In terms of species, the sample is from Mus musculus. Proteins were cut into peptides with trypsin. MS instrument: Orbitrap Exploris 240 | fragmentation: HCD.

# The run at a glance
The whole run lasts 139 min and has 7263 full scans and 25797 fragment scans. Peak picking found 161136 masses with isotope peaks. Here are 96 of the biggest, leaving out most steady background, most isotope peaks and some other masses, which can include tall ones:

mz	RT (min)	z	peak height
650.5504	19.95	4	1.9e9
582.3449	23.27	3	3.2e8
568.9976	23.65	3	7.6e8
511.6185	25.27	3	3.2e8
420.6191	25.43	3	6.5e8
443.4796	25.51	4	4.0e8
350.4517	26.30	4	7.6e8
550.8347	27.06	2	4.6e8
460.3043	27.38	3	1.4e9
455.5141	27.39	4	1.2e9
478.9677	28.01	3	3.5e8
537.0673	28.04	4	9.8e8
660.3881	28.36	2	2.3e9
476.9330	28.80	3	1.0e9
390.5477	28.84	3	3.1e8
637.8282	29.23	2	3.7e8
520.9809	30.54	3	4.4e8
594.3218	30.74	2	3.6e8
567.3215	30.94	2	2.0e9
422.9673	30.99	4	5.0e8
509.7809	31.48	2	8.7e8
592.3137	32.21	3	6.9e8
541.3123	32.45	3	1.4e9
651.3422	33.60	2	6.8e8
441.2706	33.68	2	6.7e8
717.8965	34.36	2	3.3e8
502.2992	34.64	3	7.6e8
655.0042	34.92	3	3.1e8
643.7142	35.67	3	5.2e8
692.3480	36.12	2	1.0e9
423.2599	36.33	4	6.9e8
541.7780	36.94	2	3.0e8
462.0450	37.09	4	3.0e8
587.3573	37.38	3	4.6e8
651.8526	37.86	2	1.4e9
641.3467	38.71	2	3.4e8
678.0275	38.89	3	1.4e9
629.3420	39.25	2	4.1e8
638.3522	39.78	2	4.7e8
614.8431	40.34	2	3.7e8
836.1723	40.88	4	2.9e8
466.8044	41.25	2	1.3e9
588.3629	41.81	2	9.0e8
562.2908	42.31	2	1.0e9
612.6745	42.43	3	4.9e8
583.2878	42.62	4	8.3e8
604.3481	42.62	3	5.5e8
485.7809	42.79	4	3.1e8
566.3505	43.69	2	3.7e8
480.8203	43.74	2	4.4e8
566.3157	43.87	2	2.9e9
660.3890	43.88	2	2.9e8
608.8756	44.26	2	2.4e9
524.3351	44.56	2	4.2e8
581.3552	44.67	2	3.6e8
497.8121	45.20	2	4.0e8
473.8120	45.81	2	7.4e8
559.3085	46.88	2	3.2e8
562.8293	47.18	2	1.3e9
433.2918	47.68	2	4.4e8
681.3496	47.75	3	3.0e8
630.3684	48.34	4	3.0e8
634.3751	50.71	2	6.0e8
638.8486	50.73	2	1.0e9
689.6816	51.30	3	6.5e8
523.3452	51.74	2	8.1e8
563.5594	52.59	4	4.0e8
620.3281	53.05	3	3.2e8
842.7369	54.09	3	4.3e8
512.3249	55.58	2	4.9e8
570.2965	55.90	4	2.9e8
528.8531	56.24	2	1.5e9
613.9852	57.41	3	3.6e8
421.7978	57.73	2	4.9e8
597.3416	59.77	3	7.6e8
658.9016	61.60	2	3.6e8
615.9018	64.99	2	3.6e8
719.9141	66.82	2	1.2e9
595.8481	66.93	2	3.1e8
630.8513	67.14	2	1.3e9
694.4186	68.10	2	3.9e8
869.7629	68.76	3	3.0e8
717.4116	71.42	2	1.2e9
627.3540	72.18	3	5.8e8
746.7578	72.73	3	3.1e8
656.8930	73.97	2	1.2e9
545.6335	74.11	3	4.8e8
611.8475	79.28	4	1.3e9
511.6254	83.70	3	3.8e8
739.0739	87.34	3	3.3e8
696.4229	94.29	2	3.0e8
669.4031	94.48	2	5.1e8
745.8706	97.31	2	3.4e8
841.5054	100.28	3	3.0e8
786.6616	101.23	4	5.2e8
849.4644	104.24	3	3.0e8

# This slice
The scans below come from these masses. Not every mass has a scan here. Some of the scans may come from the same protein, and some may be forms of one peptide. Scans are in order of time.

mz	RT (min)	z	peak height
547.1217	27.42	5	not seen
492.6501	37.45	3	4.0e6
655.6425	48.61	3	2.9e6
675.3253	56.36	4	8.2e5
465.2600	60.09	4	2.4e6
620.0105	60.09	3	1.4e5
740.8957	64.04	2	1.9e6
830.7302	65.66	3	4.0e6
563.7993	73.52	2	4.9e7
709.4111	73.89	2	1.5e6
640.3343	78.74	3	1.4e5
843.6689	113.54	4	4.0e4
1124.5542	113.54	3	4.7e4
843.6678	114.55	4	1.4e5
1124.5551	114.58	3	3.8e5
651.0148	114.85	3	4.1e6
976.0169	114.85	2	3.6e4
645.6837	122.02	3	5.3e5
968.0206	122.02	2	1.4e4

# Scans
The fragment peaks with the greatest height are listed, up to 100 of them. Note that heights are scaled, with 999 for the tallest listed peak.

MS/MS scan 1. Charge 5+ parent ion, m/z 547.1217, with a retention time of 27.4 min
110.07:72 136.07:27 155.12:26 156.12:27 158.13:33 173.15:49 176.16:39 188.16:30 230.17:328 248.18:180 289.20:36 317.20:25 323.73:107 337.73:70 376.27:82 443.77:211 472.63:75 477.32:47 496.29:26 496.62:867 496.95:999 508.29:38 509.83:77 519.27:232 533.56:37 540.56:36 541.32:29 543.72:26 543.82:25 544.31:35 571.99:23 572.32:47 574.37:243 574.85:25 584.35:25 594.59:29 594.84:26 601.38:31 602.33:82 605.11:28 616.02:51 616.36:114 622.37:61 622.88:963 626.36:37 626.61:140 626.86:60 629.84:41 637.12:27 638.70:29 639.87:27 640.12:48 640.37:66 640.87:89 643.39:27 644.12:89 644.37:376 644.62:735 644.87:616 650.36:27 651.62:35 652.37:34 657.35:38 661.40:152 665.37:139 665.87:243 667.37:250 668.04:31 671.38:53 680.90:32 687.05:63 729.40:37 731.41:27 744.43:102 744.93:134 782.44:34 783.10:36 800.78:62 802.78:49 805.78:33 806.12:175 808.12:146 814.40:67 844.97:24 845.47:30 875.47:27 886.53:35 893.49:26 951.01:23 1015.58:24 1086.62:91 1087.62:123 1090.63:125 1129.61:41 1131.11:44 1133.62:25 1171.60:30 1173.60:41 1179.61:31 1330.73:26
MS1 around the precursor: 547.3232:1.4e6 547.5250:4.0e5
Possible sequences:
#1 (+229.16)-SK(+229.16)PDEK(+229.16)DPEK(+229.16)SPTK(+229.16) (0.99)
Explained peaks:
- y1, 376.27
- y2, 477.32
- y3, 574.37
- y4, 661.40
- y5^2+, 509.83
- y7^2+, 622.88
- y10^3+, 616.02
- b1, 317.20
- b2^2+, 337.73
- b4, 886.53
- b4^2+, 443.77
- b5^2+, 508.29
- b7^2+, 744.43
- b7^3+, 496.62
- b9^3+, 571.99
- y4-H2O, 643.39
- y4-NH3, 644.37
- y8-H2O^2+, 671.38
- a1, 289.20
- precursor-NH3^5+, 543.72
- int(PEK(+229.16)), 584.35
- int(DEK(+229.16)), 602.33
- int(PDEK(+229.16)D), 814.40
- whole tag, 230.17
- b7^3+ isotope, 496.95
- b9^3+ isotope, 572.32
- b7^2+ isotope, 744.93

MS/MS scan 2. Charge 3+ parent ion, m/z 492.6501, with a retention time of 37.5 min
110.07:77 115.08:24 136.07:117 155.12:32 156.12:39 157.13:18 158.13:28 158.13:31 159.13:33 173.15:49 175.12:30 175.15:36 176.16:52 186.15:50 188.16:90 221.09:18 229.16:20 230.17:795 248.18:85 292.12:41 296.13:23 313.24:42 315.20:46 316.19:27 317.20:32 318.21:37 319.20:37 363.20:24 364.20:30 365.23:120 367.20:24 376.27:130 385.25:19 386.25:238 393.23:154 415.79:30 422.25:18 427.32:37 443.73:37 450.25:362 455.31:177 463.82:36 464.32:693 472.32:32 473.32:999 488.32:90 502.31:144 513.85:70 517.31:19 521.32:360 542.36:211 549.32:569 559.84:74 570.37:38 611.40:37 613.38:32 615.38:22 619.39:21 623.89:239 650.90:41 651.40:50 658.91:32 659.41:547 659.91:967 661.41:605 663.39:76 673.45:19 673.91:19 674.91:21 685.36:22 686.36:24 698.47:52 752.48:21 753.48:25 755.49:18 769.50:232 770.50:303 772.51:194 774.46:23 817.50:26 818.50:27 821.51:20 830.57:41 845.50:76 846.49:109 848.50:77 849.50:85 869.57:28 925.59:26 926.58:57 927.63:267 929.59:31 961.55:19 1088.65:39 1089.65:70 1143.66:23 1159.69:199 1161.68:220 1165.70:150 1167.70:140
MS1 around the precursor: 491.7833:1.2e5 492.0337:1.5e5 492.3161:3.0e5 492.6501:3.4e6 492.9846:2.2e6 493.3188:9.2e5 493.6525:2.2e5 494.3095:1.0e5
Possible sequences:
#1 (+229.16)-YGVPK(+229.16)PK(+229.16) (0.99)
Explained peaks:
- y1, 376.27
- y2, 473.32
- y3, 830.57
- y3^2+, 415.79
- y4, 927.63
- y4^2+, 464.32
- y5^2+, 513.85
- y6^2+, 542.36
- b1, 393.23
- b2, 450.25
- b3, 549.32
- b5^2+, 502.31
- y2-H2O, 455.31
- a1, 365.23
- a2, 422.25
- a3, 521.32
- int(GVPK(+229.16)), 611.40
- immonium Y, 136.07
- whole tag, 230.17

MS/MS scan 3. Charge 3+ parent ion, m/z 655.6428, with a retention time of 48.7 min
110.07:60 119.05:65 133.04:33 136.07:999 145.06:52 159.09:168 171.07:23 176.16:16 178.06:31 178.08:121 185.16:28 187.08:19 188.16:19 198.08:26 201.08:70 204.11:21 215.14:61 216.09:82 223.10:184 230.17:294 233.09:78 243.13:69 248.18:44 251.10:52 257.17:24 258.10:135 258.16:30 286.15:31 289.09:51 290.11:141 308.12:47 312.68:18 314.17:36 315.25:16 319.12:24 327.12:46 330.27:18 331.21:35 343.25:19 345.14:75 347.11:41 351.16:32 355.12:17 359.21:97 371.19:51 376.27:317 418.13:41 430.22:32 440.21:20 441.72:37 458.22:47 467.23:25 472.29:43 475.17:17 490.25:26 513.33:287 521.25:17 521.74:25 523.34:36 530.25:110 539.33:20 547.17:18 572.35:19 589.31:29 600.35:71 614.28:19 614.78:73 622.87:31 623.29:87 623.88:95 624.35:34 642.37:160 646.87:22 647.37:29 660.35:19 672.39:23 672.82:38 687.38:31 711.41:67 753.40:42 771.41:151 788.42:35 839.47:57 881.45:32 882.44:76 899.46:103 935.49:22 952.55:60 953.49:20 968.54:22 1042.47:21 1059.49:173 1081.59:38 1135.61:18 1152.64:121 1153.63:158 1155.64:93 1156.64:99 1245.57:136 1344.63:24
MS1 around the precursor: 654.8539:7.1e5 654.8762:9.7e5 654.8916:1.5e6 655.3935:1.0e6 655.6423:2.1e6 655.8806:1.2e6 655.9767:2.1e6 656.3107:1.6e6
Possible sequences:
#1 YSGAELVWC(+57.02)QEEHK(+229.16) (0.99)
Explained peaks:
- y1, 376.27
- y2, 513.33
- y2^2+, 257.17
- y3, 642.37
- y4, 771.41
- y5, 899.46
- y6, 1059.49
- y6^2+, 530.25
- y7, 1245.57
- y7^2+, 623.29
- y8, 1344.63
- y8^2+, 672.82
- b2, 251.10
- b3, 308.12
- y3-H2O, 624.35
- y3-H2O^2+, 312.68
- y4-H2O, 753.40
- y5-H2O, 881.45
- y5-NH3, 882.44
- y5-NH3^2+, 441.72
- y6-NH3, 1042.47
- y6-H2O^2+, 521.25
- y6-NH3^2+, 521.74
- y7-H2O^2+, 614.28
- y7-NH3^2+, 614.78
- b2-H2O, 233.09
- b3-H2O, 290.11
- a2, 223.10
- int(SG), 145.06
- int(SGA-H2O), 198.08
- int(AE), 201.08
- int(EL-CO), 215.14
- int(SGA), 216.09
- int(EL), 243.13
- int(QE), 258.10
- int(VW-CO), 258.16
- int(VW), 286.15
- int(C(+57.02)Q), 289.09
- int(AEL), 314.17
- int(WC(+57.02)-CO), 319.12
- int(SGAE), 345.14
- int(WC(+57.02)), 347.11
- int(GAEL), 371.19
- int(C(+57.02)QE), 418.13
- int(WC(+57.02)Q), 475.17
- int(C(+57.02)QEE), 547.17
- immonium H, 110.07
- immonium C(cam), 133.04
- immonium Y, 136.07
- immonium W, 159.09
- whole tag, 230.17

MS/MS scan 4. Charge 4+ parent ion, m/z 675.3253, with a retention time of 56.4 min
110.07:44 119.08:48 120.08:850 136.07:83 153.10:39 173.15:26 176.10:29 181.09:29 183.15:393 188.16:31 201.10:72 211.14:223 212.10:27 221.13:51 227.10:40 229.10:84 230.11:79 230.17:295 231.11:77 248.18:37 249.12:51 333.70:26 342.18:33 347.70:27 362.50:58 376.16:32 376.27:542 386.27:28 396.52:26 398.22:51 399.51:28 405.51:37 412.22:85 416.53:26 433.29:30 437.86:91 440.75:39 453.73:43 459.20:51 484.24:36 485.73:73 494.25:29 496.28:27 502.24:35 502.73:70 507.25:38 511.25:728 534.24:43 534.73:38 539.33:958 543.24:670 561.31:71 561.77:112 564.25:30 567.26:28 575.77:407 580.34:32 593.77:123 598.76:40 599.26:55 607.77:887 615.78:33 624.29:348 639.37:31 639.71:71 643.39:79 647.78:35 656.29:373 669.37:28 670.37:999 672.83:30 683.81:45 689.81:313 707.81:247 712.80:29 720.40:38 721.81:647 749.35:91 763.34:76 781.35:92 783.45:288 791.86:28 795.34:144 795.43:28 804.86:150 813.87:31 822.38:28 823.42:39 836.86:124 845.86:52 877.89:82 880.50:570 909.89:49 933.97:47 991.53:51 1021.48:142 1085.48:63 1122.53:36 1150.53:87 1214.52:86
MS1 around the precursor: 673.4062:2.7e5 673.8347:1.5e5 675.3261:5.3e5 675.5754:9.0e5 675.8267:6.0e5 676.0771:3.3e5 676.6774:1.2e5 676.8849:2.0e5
Possible sequences:
#1 (+229.16)-RGHNEM(+15.99)DEPMFTQPLMYK(+229.16) (0.99)
Explained peaks:
- y1, 376.27
- y2, 539.33
- y3, 670.37
- y4, 783.45
- y5, 880.50
- y5^2+, 440.75
- b1, 386.27
- b3, 580.34
- b4^2+, 347.70
- b5, 823.42
- b5^2+, 412.22
- b6^2+, 485.73
- b7, 1085.48
- b7^2+, 543.24
- b7^3+, 362.50
- b8, 1214.52
- b8^2+, 607.77
- b8^3+, 405.51
- b9^2+, 656.29
- b9^3+, 437.86
- b10^2+, 721.81
- b11^2+, 795.34
- b12^2+, 845.86
- b12^3+, 564.25
- b13^2+, 909.89
- y6-NH3, 991.53
- b7-CH4SO, 1021.48
- b7-H2O^2+, 534.24
- b7-NH3^2+, 534.73
- b8-CH4SO, 1150.53
- b8-H2O^2+, 598.76
- b8-NH3^2+, 599.26
- b9-NH3^2+, 647.78
- b10-H2O^2+, 712.80
- b12-H2O^2+, 836.86
- a5, 795.43
- int(PL-CO), 183.15
- int(PM-CO), 201.10
- int(PL), 211.14
- int(TQ-H2O), 212.10
- int(FT-CO), 221.13
- int(EP), 227.10
- int(PM), 229.10
- int(TQ), 230.11
- int(FT-H2O), 231.11
- int(FT), 249.12
- int(PLM), 342.18
- int(PMF), 376.16
- immonium H, 110.07
- immonium F, 120.08
- immonium Y, 136.07
- whole tag, 230.17

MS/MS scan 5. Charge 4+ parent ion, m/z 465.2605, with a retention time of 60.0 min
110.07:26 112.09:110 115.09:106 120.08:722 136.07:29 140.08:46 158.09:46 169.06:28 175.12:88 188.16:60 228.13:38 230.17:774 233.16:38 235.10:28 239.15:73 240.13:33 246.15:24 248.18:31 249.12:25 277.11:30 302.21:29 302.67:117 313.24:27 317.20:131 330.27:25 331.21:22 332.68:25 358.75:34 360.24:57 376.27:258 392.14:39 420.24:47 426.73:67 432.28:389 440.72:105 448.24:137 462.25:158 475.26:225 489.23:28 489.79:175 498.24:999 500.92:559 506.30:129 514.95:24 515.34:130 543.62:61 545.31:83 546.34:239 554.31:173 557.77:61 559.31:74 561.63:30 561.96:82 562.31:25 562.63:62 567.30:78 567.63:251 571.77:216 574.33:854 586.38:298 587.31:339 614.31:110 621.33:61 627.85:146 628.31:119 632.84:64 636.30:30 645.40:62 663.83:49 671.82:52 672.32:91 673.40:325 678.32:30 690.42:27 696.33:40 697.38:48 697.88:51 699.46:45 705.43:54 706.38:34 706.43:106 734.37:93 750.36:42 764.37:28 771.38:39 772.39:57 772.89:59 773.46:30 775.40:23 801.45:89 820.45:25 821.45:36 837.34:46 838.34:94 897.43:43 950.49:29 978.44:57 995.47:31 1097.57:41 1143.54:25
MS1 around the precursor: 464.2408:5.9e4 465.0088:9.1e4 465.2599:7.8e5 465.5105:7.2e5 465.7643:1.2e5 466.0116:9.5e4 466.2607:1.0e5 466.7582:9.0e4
Possible sequences:
#1 (+229.16)-SMRFEDFLARK(+229.16) (0.99)
Explained peaks:
- y1, 376.27
- y3^2+, 302.21
- y4^2+, 358.75
- y5^2+, 432.28
- y6^2+, 489.79
- y7^2+, 554.31
- y8^2+, 627.85
- b1, 317.20
- b2, 448.24
- b3^2+, 302.67
- b5^2+, 440.72
- b6, 995.47
- b6^2+, 498.24
- b7^2+, 571.77
- b8^2+, 628.31
- b9^2+, 663.83
- y2-NH3, 515.34
- y3-NH3, 586.38
- y4-NH3, 699.46
- y7-H2O^2+, 545.31
- y9-NH3^2+, 697.38
- b3-NH3, 587.31
- b4-NH3, 734.37
- b6-NH3, 978.44
- b6-H2O^2+, 489.23
- a2, 420.24
- int(FE-CO), 249.12
- int(FE), 277.11
- int(FED), 392.14
- immonium R-NH3, 112.09
- immonium F, 120.08
- whole tag, 230.17
- y9-NH3^2+ isotope, 697.88

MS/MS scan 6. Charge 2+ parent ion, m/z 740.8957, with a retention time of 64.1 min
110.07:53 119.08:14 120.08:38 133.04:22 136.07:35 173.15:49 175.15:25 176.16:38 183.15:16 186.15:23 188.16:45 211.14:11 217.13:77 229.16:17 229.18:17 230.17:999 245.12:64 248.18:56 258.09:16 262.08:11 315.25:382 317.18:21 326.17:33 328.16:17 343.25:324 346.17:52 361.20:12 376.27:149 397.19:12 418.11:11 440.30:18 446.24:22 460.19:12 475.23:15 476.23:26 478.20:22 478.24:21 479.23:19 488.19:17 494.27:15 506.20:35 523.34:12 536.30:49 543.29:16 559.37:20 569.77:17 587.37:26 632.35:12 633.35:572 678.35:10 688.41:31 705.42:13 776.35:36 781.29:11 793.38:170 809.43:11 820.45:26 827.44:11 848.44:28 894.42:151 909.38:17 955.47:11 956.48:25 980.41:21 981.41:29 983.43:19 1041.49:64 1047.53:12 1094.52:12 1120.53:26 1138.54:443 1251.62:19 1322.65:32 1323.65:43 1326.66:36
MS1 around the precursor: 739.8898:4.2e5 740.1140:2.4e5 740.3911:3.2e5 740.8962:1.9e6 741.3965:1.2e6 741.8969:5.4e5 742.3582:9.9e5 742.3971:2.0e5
Possible sequences:
#1 (+229.16)-IPFTC(+57.02)PC(+57.02)K(+229.16) (0.99)
Explained peaks:
- y1, 376.27
- y2, 536.30
- y3, 633.35
- y4, 793.38
- y4^2+, 397.19
- y5, 894.42
- y6, 1041.49
- y7, 1138.54
- y7^2+, 569.77
- b1, 343.25
- b2, 440.30
- b3, 587.37
- b4, 688.41
- b5, 848.44
- y4-NH3, 776.35
- y7-H2O, 1120.53
- a1, 315.25
- a3, 559.37
- a5, 820.45
- int(PF-CO), 217.13
- int(PF), 245.12
- int(C(+57.02)P), 258.09
- int(TC(+57.02)), 262.08
- int(PFT-H2O), 328.16
- int(PFT), 346.17
- int(C(+57.02)PC(+57.02)), 418.11
- int(PFTC(+57.02)), 506.20
- immonium F, 120.08
- immonium C(cam), 133.04
- whole tag, 230.17

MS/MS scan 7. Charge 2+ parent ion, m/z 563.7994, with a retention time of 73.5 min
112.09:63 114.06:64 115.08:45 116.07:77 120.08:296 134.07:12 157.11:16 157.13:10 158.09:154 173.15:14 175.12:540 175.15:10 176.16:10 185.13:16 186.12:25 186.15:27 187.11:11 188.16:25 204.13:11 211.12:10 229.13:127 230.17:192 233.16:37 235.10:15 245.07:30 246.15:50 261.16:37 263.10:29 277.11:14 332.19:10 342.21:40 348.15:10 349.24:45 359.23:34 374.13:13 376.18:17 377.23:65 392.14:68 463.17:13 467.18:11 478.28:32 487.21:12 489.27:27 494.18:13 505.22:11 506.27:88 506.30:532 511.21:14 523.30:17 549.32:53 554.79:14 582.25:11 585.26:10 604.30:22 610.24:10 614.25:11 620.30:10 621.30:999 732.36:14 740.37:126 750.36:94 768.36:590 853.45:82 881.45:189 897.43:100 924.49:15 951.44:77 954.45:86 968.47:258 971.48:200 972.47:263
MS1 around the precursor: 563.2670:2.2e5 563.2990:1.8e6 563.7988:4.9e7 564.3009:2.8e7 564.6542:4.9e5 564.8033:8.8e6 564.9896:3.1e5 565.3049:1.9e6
Possible sequences:
#1 (+229.16)-FEDFLAR (0.99)
Explained peaks:
- y1, 175.12
- y2, 246.15
- y3, 359.23
- y4, 506.30
- y6, 750.36
- b1, 377.23
- b2, 506.27
- b3, 621.30
- b4, 768.36
- b5, 881.45
- y1-H2O, 157.11
- y1-NH3, 158.09
- y2-NH3, 229.13
- y3-NH3, 342.21
- y4-NH3, 489.27
- y5-NH3, 604.30
- y6-H2O, 732.36
- a1, 349.24
- a2, 478.28
- a4, 740.37
- a5, 853.45
- precursor-H2O^2+, 554.79
- int(LA-CO), 157.13
- int(LA), 185.13
- int(FL-CO), 233.16
- int(DF-CO), 235.10
- int(ED), 245.07
- int(FL), 261.16
- int(DF), 263.10
- int(FLA), 332.19
- int(EDF-H2O), 374.13
- int(DFL), 376.18
- int(EDF), 392.14
- int(EDFL), 505.22
- immonium R-NH3, 112.09
- immonium F, 120.08
- whole tag, 230.17

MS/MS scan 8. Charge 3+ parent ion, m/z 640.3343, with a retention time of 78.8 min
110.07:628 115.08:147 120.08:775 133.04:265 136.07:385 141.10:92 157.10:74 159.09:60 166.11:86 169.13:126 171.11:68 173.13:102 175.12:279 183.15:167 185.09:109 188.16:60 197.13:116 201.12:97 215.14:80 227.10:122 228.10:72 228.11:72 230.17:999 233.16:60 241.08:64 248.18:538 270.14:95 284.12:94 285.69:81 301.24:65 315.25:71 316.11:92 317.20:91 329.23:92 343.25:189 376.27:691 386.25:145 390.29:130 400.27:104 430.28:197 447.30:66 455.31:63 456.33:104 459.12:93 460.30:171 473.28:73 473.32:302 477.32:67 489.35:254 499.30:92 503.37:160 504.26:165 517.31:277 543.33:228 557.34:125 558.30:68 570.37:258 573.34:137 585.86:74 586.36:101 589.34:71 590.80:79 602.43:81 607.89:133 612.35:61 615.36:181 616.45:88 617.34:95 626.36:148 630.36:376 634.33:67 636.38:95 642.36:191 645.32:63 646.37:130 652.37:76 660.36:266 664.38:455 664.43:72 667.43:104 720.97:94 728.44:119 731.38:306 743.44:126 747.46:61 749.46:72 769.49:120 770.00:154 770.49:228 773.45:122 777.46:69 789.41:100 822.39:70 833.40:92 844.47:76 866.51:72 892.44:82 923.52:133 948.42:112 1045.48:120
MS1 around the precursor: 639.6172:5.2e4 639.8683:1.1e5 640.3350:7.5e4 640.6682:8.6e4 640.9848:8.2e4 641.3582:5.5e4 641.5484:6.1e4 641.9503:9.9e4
Possible sequences: unidentified

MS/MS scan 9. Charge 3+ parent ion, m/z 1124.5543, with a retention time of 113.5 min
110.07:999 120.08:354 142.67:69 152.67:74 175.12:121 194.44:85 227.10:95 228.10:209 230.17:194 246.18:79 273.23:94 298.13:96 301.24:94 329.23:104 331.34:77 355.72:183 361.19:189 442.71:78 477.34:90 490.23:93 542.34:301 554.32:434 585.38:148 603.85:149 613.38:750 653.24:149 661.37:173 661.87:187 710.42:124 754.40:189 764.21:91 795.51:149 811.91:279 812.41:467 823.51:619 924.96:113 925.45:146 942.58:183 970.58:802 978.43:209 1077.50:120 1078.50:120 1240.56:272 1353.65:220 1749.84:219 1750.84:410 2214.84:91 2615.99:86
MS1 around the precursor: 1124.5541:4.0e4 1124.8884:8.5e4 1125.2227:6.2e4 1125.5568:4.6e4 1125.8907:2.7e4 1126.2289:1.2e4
Possible sequences:
#1 (+229.16)-VVNAPIFHVN(+0.98)ADDPEAVIYVC(+57.02)SVAAEWR (0.99)
Explained peaks:
- y1, 175.12
- y2, 361.19
- y3, 490.23
- y8, 978.43
- y9, 1077.50
- y10, 1240.56
- y11, 1353.65
- y15, 1749.84
- b1, 329.23
- b3, 542.34
- b4, 613.38
- b5, 710.42
- b6, 823.51
- b7, 970.58
- b8^2+, 554.32
- b9^2+, 603.85
- b10^2+, 661.37
- b12^2+, 754.40
- b13^2+, 811.91
- b15^2+, 924.96
- a1, 301.24
- a4, 585.38
- a6, 795.51
- a7, 942.58
- int(PE), 227.10
- int(PEA), 298.13
- immonium H, 110.07
- immonium F, 120.08
- whole tag, 230.17
- b10^2+ isotope, 661.87
- b13^2+ isotope, 812.41
- b15^2+ isotope, 925.45
- y9 isotope, 1078.50
- y15 isotope, 1750.84

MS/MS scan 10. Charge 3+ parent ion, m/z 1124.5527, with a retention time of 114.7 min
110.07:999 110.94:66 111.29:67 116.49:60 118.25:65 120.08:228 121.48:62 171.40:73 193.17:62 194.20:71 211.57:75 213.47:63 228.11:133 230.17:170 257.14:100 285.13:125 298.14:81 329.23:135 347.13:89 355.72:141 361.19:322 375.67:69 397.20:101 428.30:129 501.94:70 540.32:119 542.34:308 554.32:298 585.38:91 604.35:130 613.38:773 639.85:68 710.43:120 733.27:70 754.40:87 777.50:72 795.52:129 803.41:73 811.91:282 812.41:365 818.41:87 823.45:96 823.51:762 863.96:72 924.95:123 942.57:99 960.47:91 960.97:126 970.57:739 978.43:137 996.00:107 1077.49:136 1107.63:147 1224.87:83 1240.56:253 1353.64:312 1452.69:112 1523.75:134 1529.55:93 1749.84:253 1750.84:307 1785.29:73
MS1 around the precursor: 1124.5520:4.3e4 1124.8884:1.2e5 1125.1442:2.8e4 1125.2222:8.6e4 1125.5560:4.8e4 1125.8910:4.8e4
Same precursor as scan 9. Recurring here: scan 9's b13^2+, b15^2+, y2, y8, y9, y10, y11 and y15.
Possible sequences:
#1 (+229.16)-VVNAPIFHVN(+0.98)ADDPEAVIYVC(+57.02)SVAAEWR (0.85)
#2 another sequence or form (0.15)
Explained peaks:
- y2, 361.19
- y7, 818.41
- y8, 978.43
- y9, 1077.49
- y10, 1240.56
- y11, 1353.64
- y12, 1452.69
- y13, 1523.75
- y15, 1749.84
- b1, 329.23
- b2, 428.30
- b3, 542.34
- b4, 613.38
- b5, 710.43
- b6, 823.51
- b7, 970.57
- b8, 1107.63
- b8^2+, 554.32
- b12^2+, 754.40
- b13^2+, 811.91
- b15^2+, 924.95
- b16^2+, 960.47
- a4, 585.38
- a6, 795.52
- int(FH-CO), 257.14
- int(FH), 285.13
- int(PEA), 298.14
- int(VC(+57.02)S), 347.13
- int(PEAV), 397.20
- immonium H, 110.07
- immonium F, 120.08
- whole tag, 230.17
- b13^2+ isotope, 812.41
- b16^2+ isotope, 960.97
- y15 isotope, 1750.84

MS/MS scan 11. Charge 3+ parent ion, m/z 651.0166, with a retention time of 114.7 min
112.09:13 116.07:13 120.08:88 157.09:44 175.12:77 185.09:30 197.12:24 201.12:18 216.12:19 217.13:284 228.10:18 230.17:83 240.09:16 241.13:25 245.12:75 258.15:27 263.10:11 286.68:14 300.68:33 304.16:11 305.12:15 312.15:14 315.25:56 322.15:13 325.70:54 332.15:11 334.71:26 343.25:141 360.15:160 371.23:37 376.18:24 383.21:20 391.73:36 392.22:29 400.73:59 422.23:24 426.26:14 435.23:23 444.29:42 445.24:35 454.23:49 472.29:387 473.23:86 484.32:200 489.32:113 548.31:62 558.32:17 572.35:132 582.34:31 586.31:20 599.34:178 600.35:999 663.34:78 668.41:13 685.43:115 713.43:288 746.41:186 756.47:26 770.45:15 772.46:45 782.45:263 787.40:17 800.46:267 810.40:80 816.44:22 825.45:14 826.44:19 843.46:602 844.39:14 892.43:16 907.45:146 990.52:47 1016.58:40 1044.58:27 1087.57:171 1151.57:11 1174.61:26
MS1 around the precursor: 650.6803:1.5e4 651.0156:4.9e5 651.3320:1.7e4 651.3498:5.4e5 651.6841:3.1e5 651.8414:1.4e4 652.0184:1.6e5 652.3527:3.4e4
Possible sequences:
#1 (+229.16)-LEQISPFPFDLIM(+15.99)R (0.99)
Explained peaks:
- y1, 175.12
- y2, 322.15
- y3, 435.23
- y4, 548.31
- y5, 663.34
- y6, 810.40
- y7, 907.45
- y7^2+, 454.23
- y9, 1151.57
- b1, 343.25
- b2, 472.29
- b3, 600.35
- b4, 713.43
- b5, 800.46
- b7, 1044.58
- y2-CH4SO, 258.15
- y2-NH3, 305.12
- y3-CH4SO, 371.23
- y4-CH4SO, 484.32
- y5-CH4SO, 599.34
- y6-CH4SO, 746.41
- y7-CH4SO, 843.46
- y7-CH4SO^2+, 422.23
- y8-CH4SO, 990.52
- y9-CH4SO, 1087.57
- y10-CH4SO, 1174.61
- b5-H2O, 782.45
- a1, 315.25
- a2, 444.29
- a3, 572.35
- a4, 685.43
- a5, 772.46
- a7, 1016.58
- int(SP-CO), 157.09
- int(SP), 185.09
- int(IS), 201.12
- int(PF-CO), 217.13
- int(PF), 245.12
- int(FD), 263.10
- int(SPF), 332.15
- int(PFD), 360.15
- int(FDL), 376.18
- int(ISPF), 445.24
- int(PFDL), 473.23
- int(PFDLI), 586.31
- immonium R-NH3, 112.09
- immonium F, 120.08
- whole tag, 230.17

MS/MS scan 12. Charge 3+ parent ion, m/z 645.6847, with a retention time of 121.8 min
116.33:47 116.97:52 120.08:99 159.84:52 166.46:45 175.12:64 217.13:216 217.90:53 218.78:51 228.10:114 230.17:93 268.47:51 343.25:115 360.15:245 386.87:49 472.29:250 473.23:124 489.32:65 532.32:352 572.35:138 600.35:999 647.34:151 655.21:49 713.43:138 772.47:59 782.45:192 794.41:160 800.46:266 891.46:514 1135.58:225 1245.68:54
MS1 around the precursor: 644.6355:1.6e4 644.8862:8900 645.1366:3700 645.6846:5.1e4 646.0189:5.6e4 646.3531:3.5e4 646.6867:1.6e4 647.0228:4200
Against scan 11, the neutral mass is about 16.00 Da lighter. Recurring here: scan 11's b1, b2, b3, b4, b5 and y1. Moved by the same mass: scan 11's y4 to 532.32, y5 to 647.34, y6 to 794.41, y7 to 891.46, y9 to 1135.58.
Possible sequences:
#1 (+229.16)-LEQISPFPFDLIMR (0.99)
Explained peaks:
- y1, 175.12
- y4, 532.32
- y5, 647.34
- y6, 794.41
- y7, 891.46
- y9, 1135.58
- b1, 343.25
- b2, 472.29
- b3, 600.35
- b4, 713.43
- b5, 800.46
- b5-H2O, 782.45
- a3, 572.35
- a5, 772.47
- int(PFD), 360.15
- int(PFDL), 473.23
- immonium F, 120.08
- whole tag, 230.17

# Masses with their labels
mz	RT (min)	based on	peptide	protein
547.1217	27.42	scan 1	(+229.16)-SK(+229.16)PDEK(+229.16)DPEK(+229.16)SPTK(+229.16)	Hectd4
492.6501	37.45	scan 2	(+229.16)-YGVPK(+229.16)PK(+229.16)	Hectd4
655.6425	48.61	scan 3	YSGAELVWC(+57.02)QEEHK(+229.16)	Ogdhl
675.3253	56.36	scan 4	(+229.16)-RGHNEM(+15.99)DEPMFTQPLMYK(+229.16)	Ogdhl
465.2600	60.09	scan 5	(+229.16)-SMRFEDFLARK(+229.16)	Ogdhl
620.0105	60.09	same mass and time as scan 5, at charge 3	(+229.16)-SMRFEDFLARK(+229.16)	Ogdhl
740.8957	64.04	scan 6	(+229.16)-IPFTC(+57.02)PC(+57.02)K(+229.16)	Hectd4
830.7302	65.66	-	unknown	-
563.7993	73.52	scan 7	(+229.16)-FEDFLAR	Ogdhl
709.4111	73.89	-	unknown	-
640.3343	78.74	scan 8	unknown	-
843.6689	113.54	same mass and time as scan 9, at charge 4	(+229.16)-VVNAPIFHVN(+0.98)ADDPEAVIYVC(+57.02)SVAAEWR	Ogdhl
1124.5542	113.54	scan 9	(+229.16)-VVNAPIFHVN(+0.98)ADDPEAVIYVC(+57.02)SVAAEWR	Ogdhl
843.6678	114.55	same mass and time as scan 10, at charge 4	(+229.16)-VVNAPIFHVN(+0.98)ADDPEAVIYVC(+57.02)SVAAEWR	Ogdhl
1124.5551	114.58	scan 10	(+229.16)-VVNAPIFHVN(+0.98)ADDPEAVIYVC(+57.02)SVAAEWR	Ogdhl
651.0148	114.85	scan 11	(+229.16)-LEQISPFPFDLIM(+15.99)R	Ogdhl
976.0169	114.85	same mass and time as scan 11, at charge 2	(+229.16)-LEQISPFPFDLIM(+15.99)R	Ogdhl
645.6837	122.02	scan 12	(+229.16)-LEQISPFPFDLIMR	Ogdhl
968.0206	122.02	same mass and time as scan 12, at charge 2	(+229.16)-LEQISPFPFDLIMR	Ogdhl

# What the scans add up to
- Scans 1, 2 and 6: 3 peptides of HECT domain E3 ubiquitin protein ligase 4 (Hectd4, E9Q2E4). These scans cover residues 3743-3749, 3808-3821 and 4343-4350 of its 4418 residues.
- Scans 3, 4, 5, 7, 9, 10, 11 and 12: 6 peptides of 2-oxoglutarate dehydrogenase-like, mitochondrial (Ogdhl, E9Q7L0). These scans cover residues 267-277, 473-500, 517-534, 935-948 and 953-966 of its 1029 residues.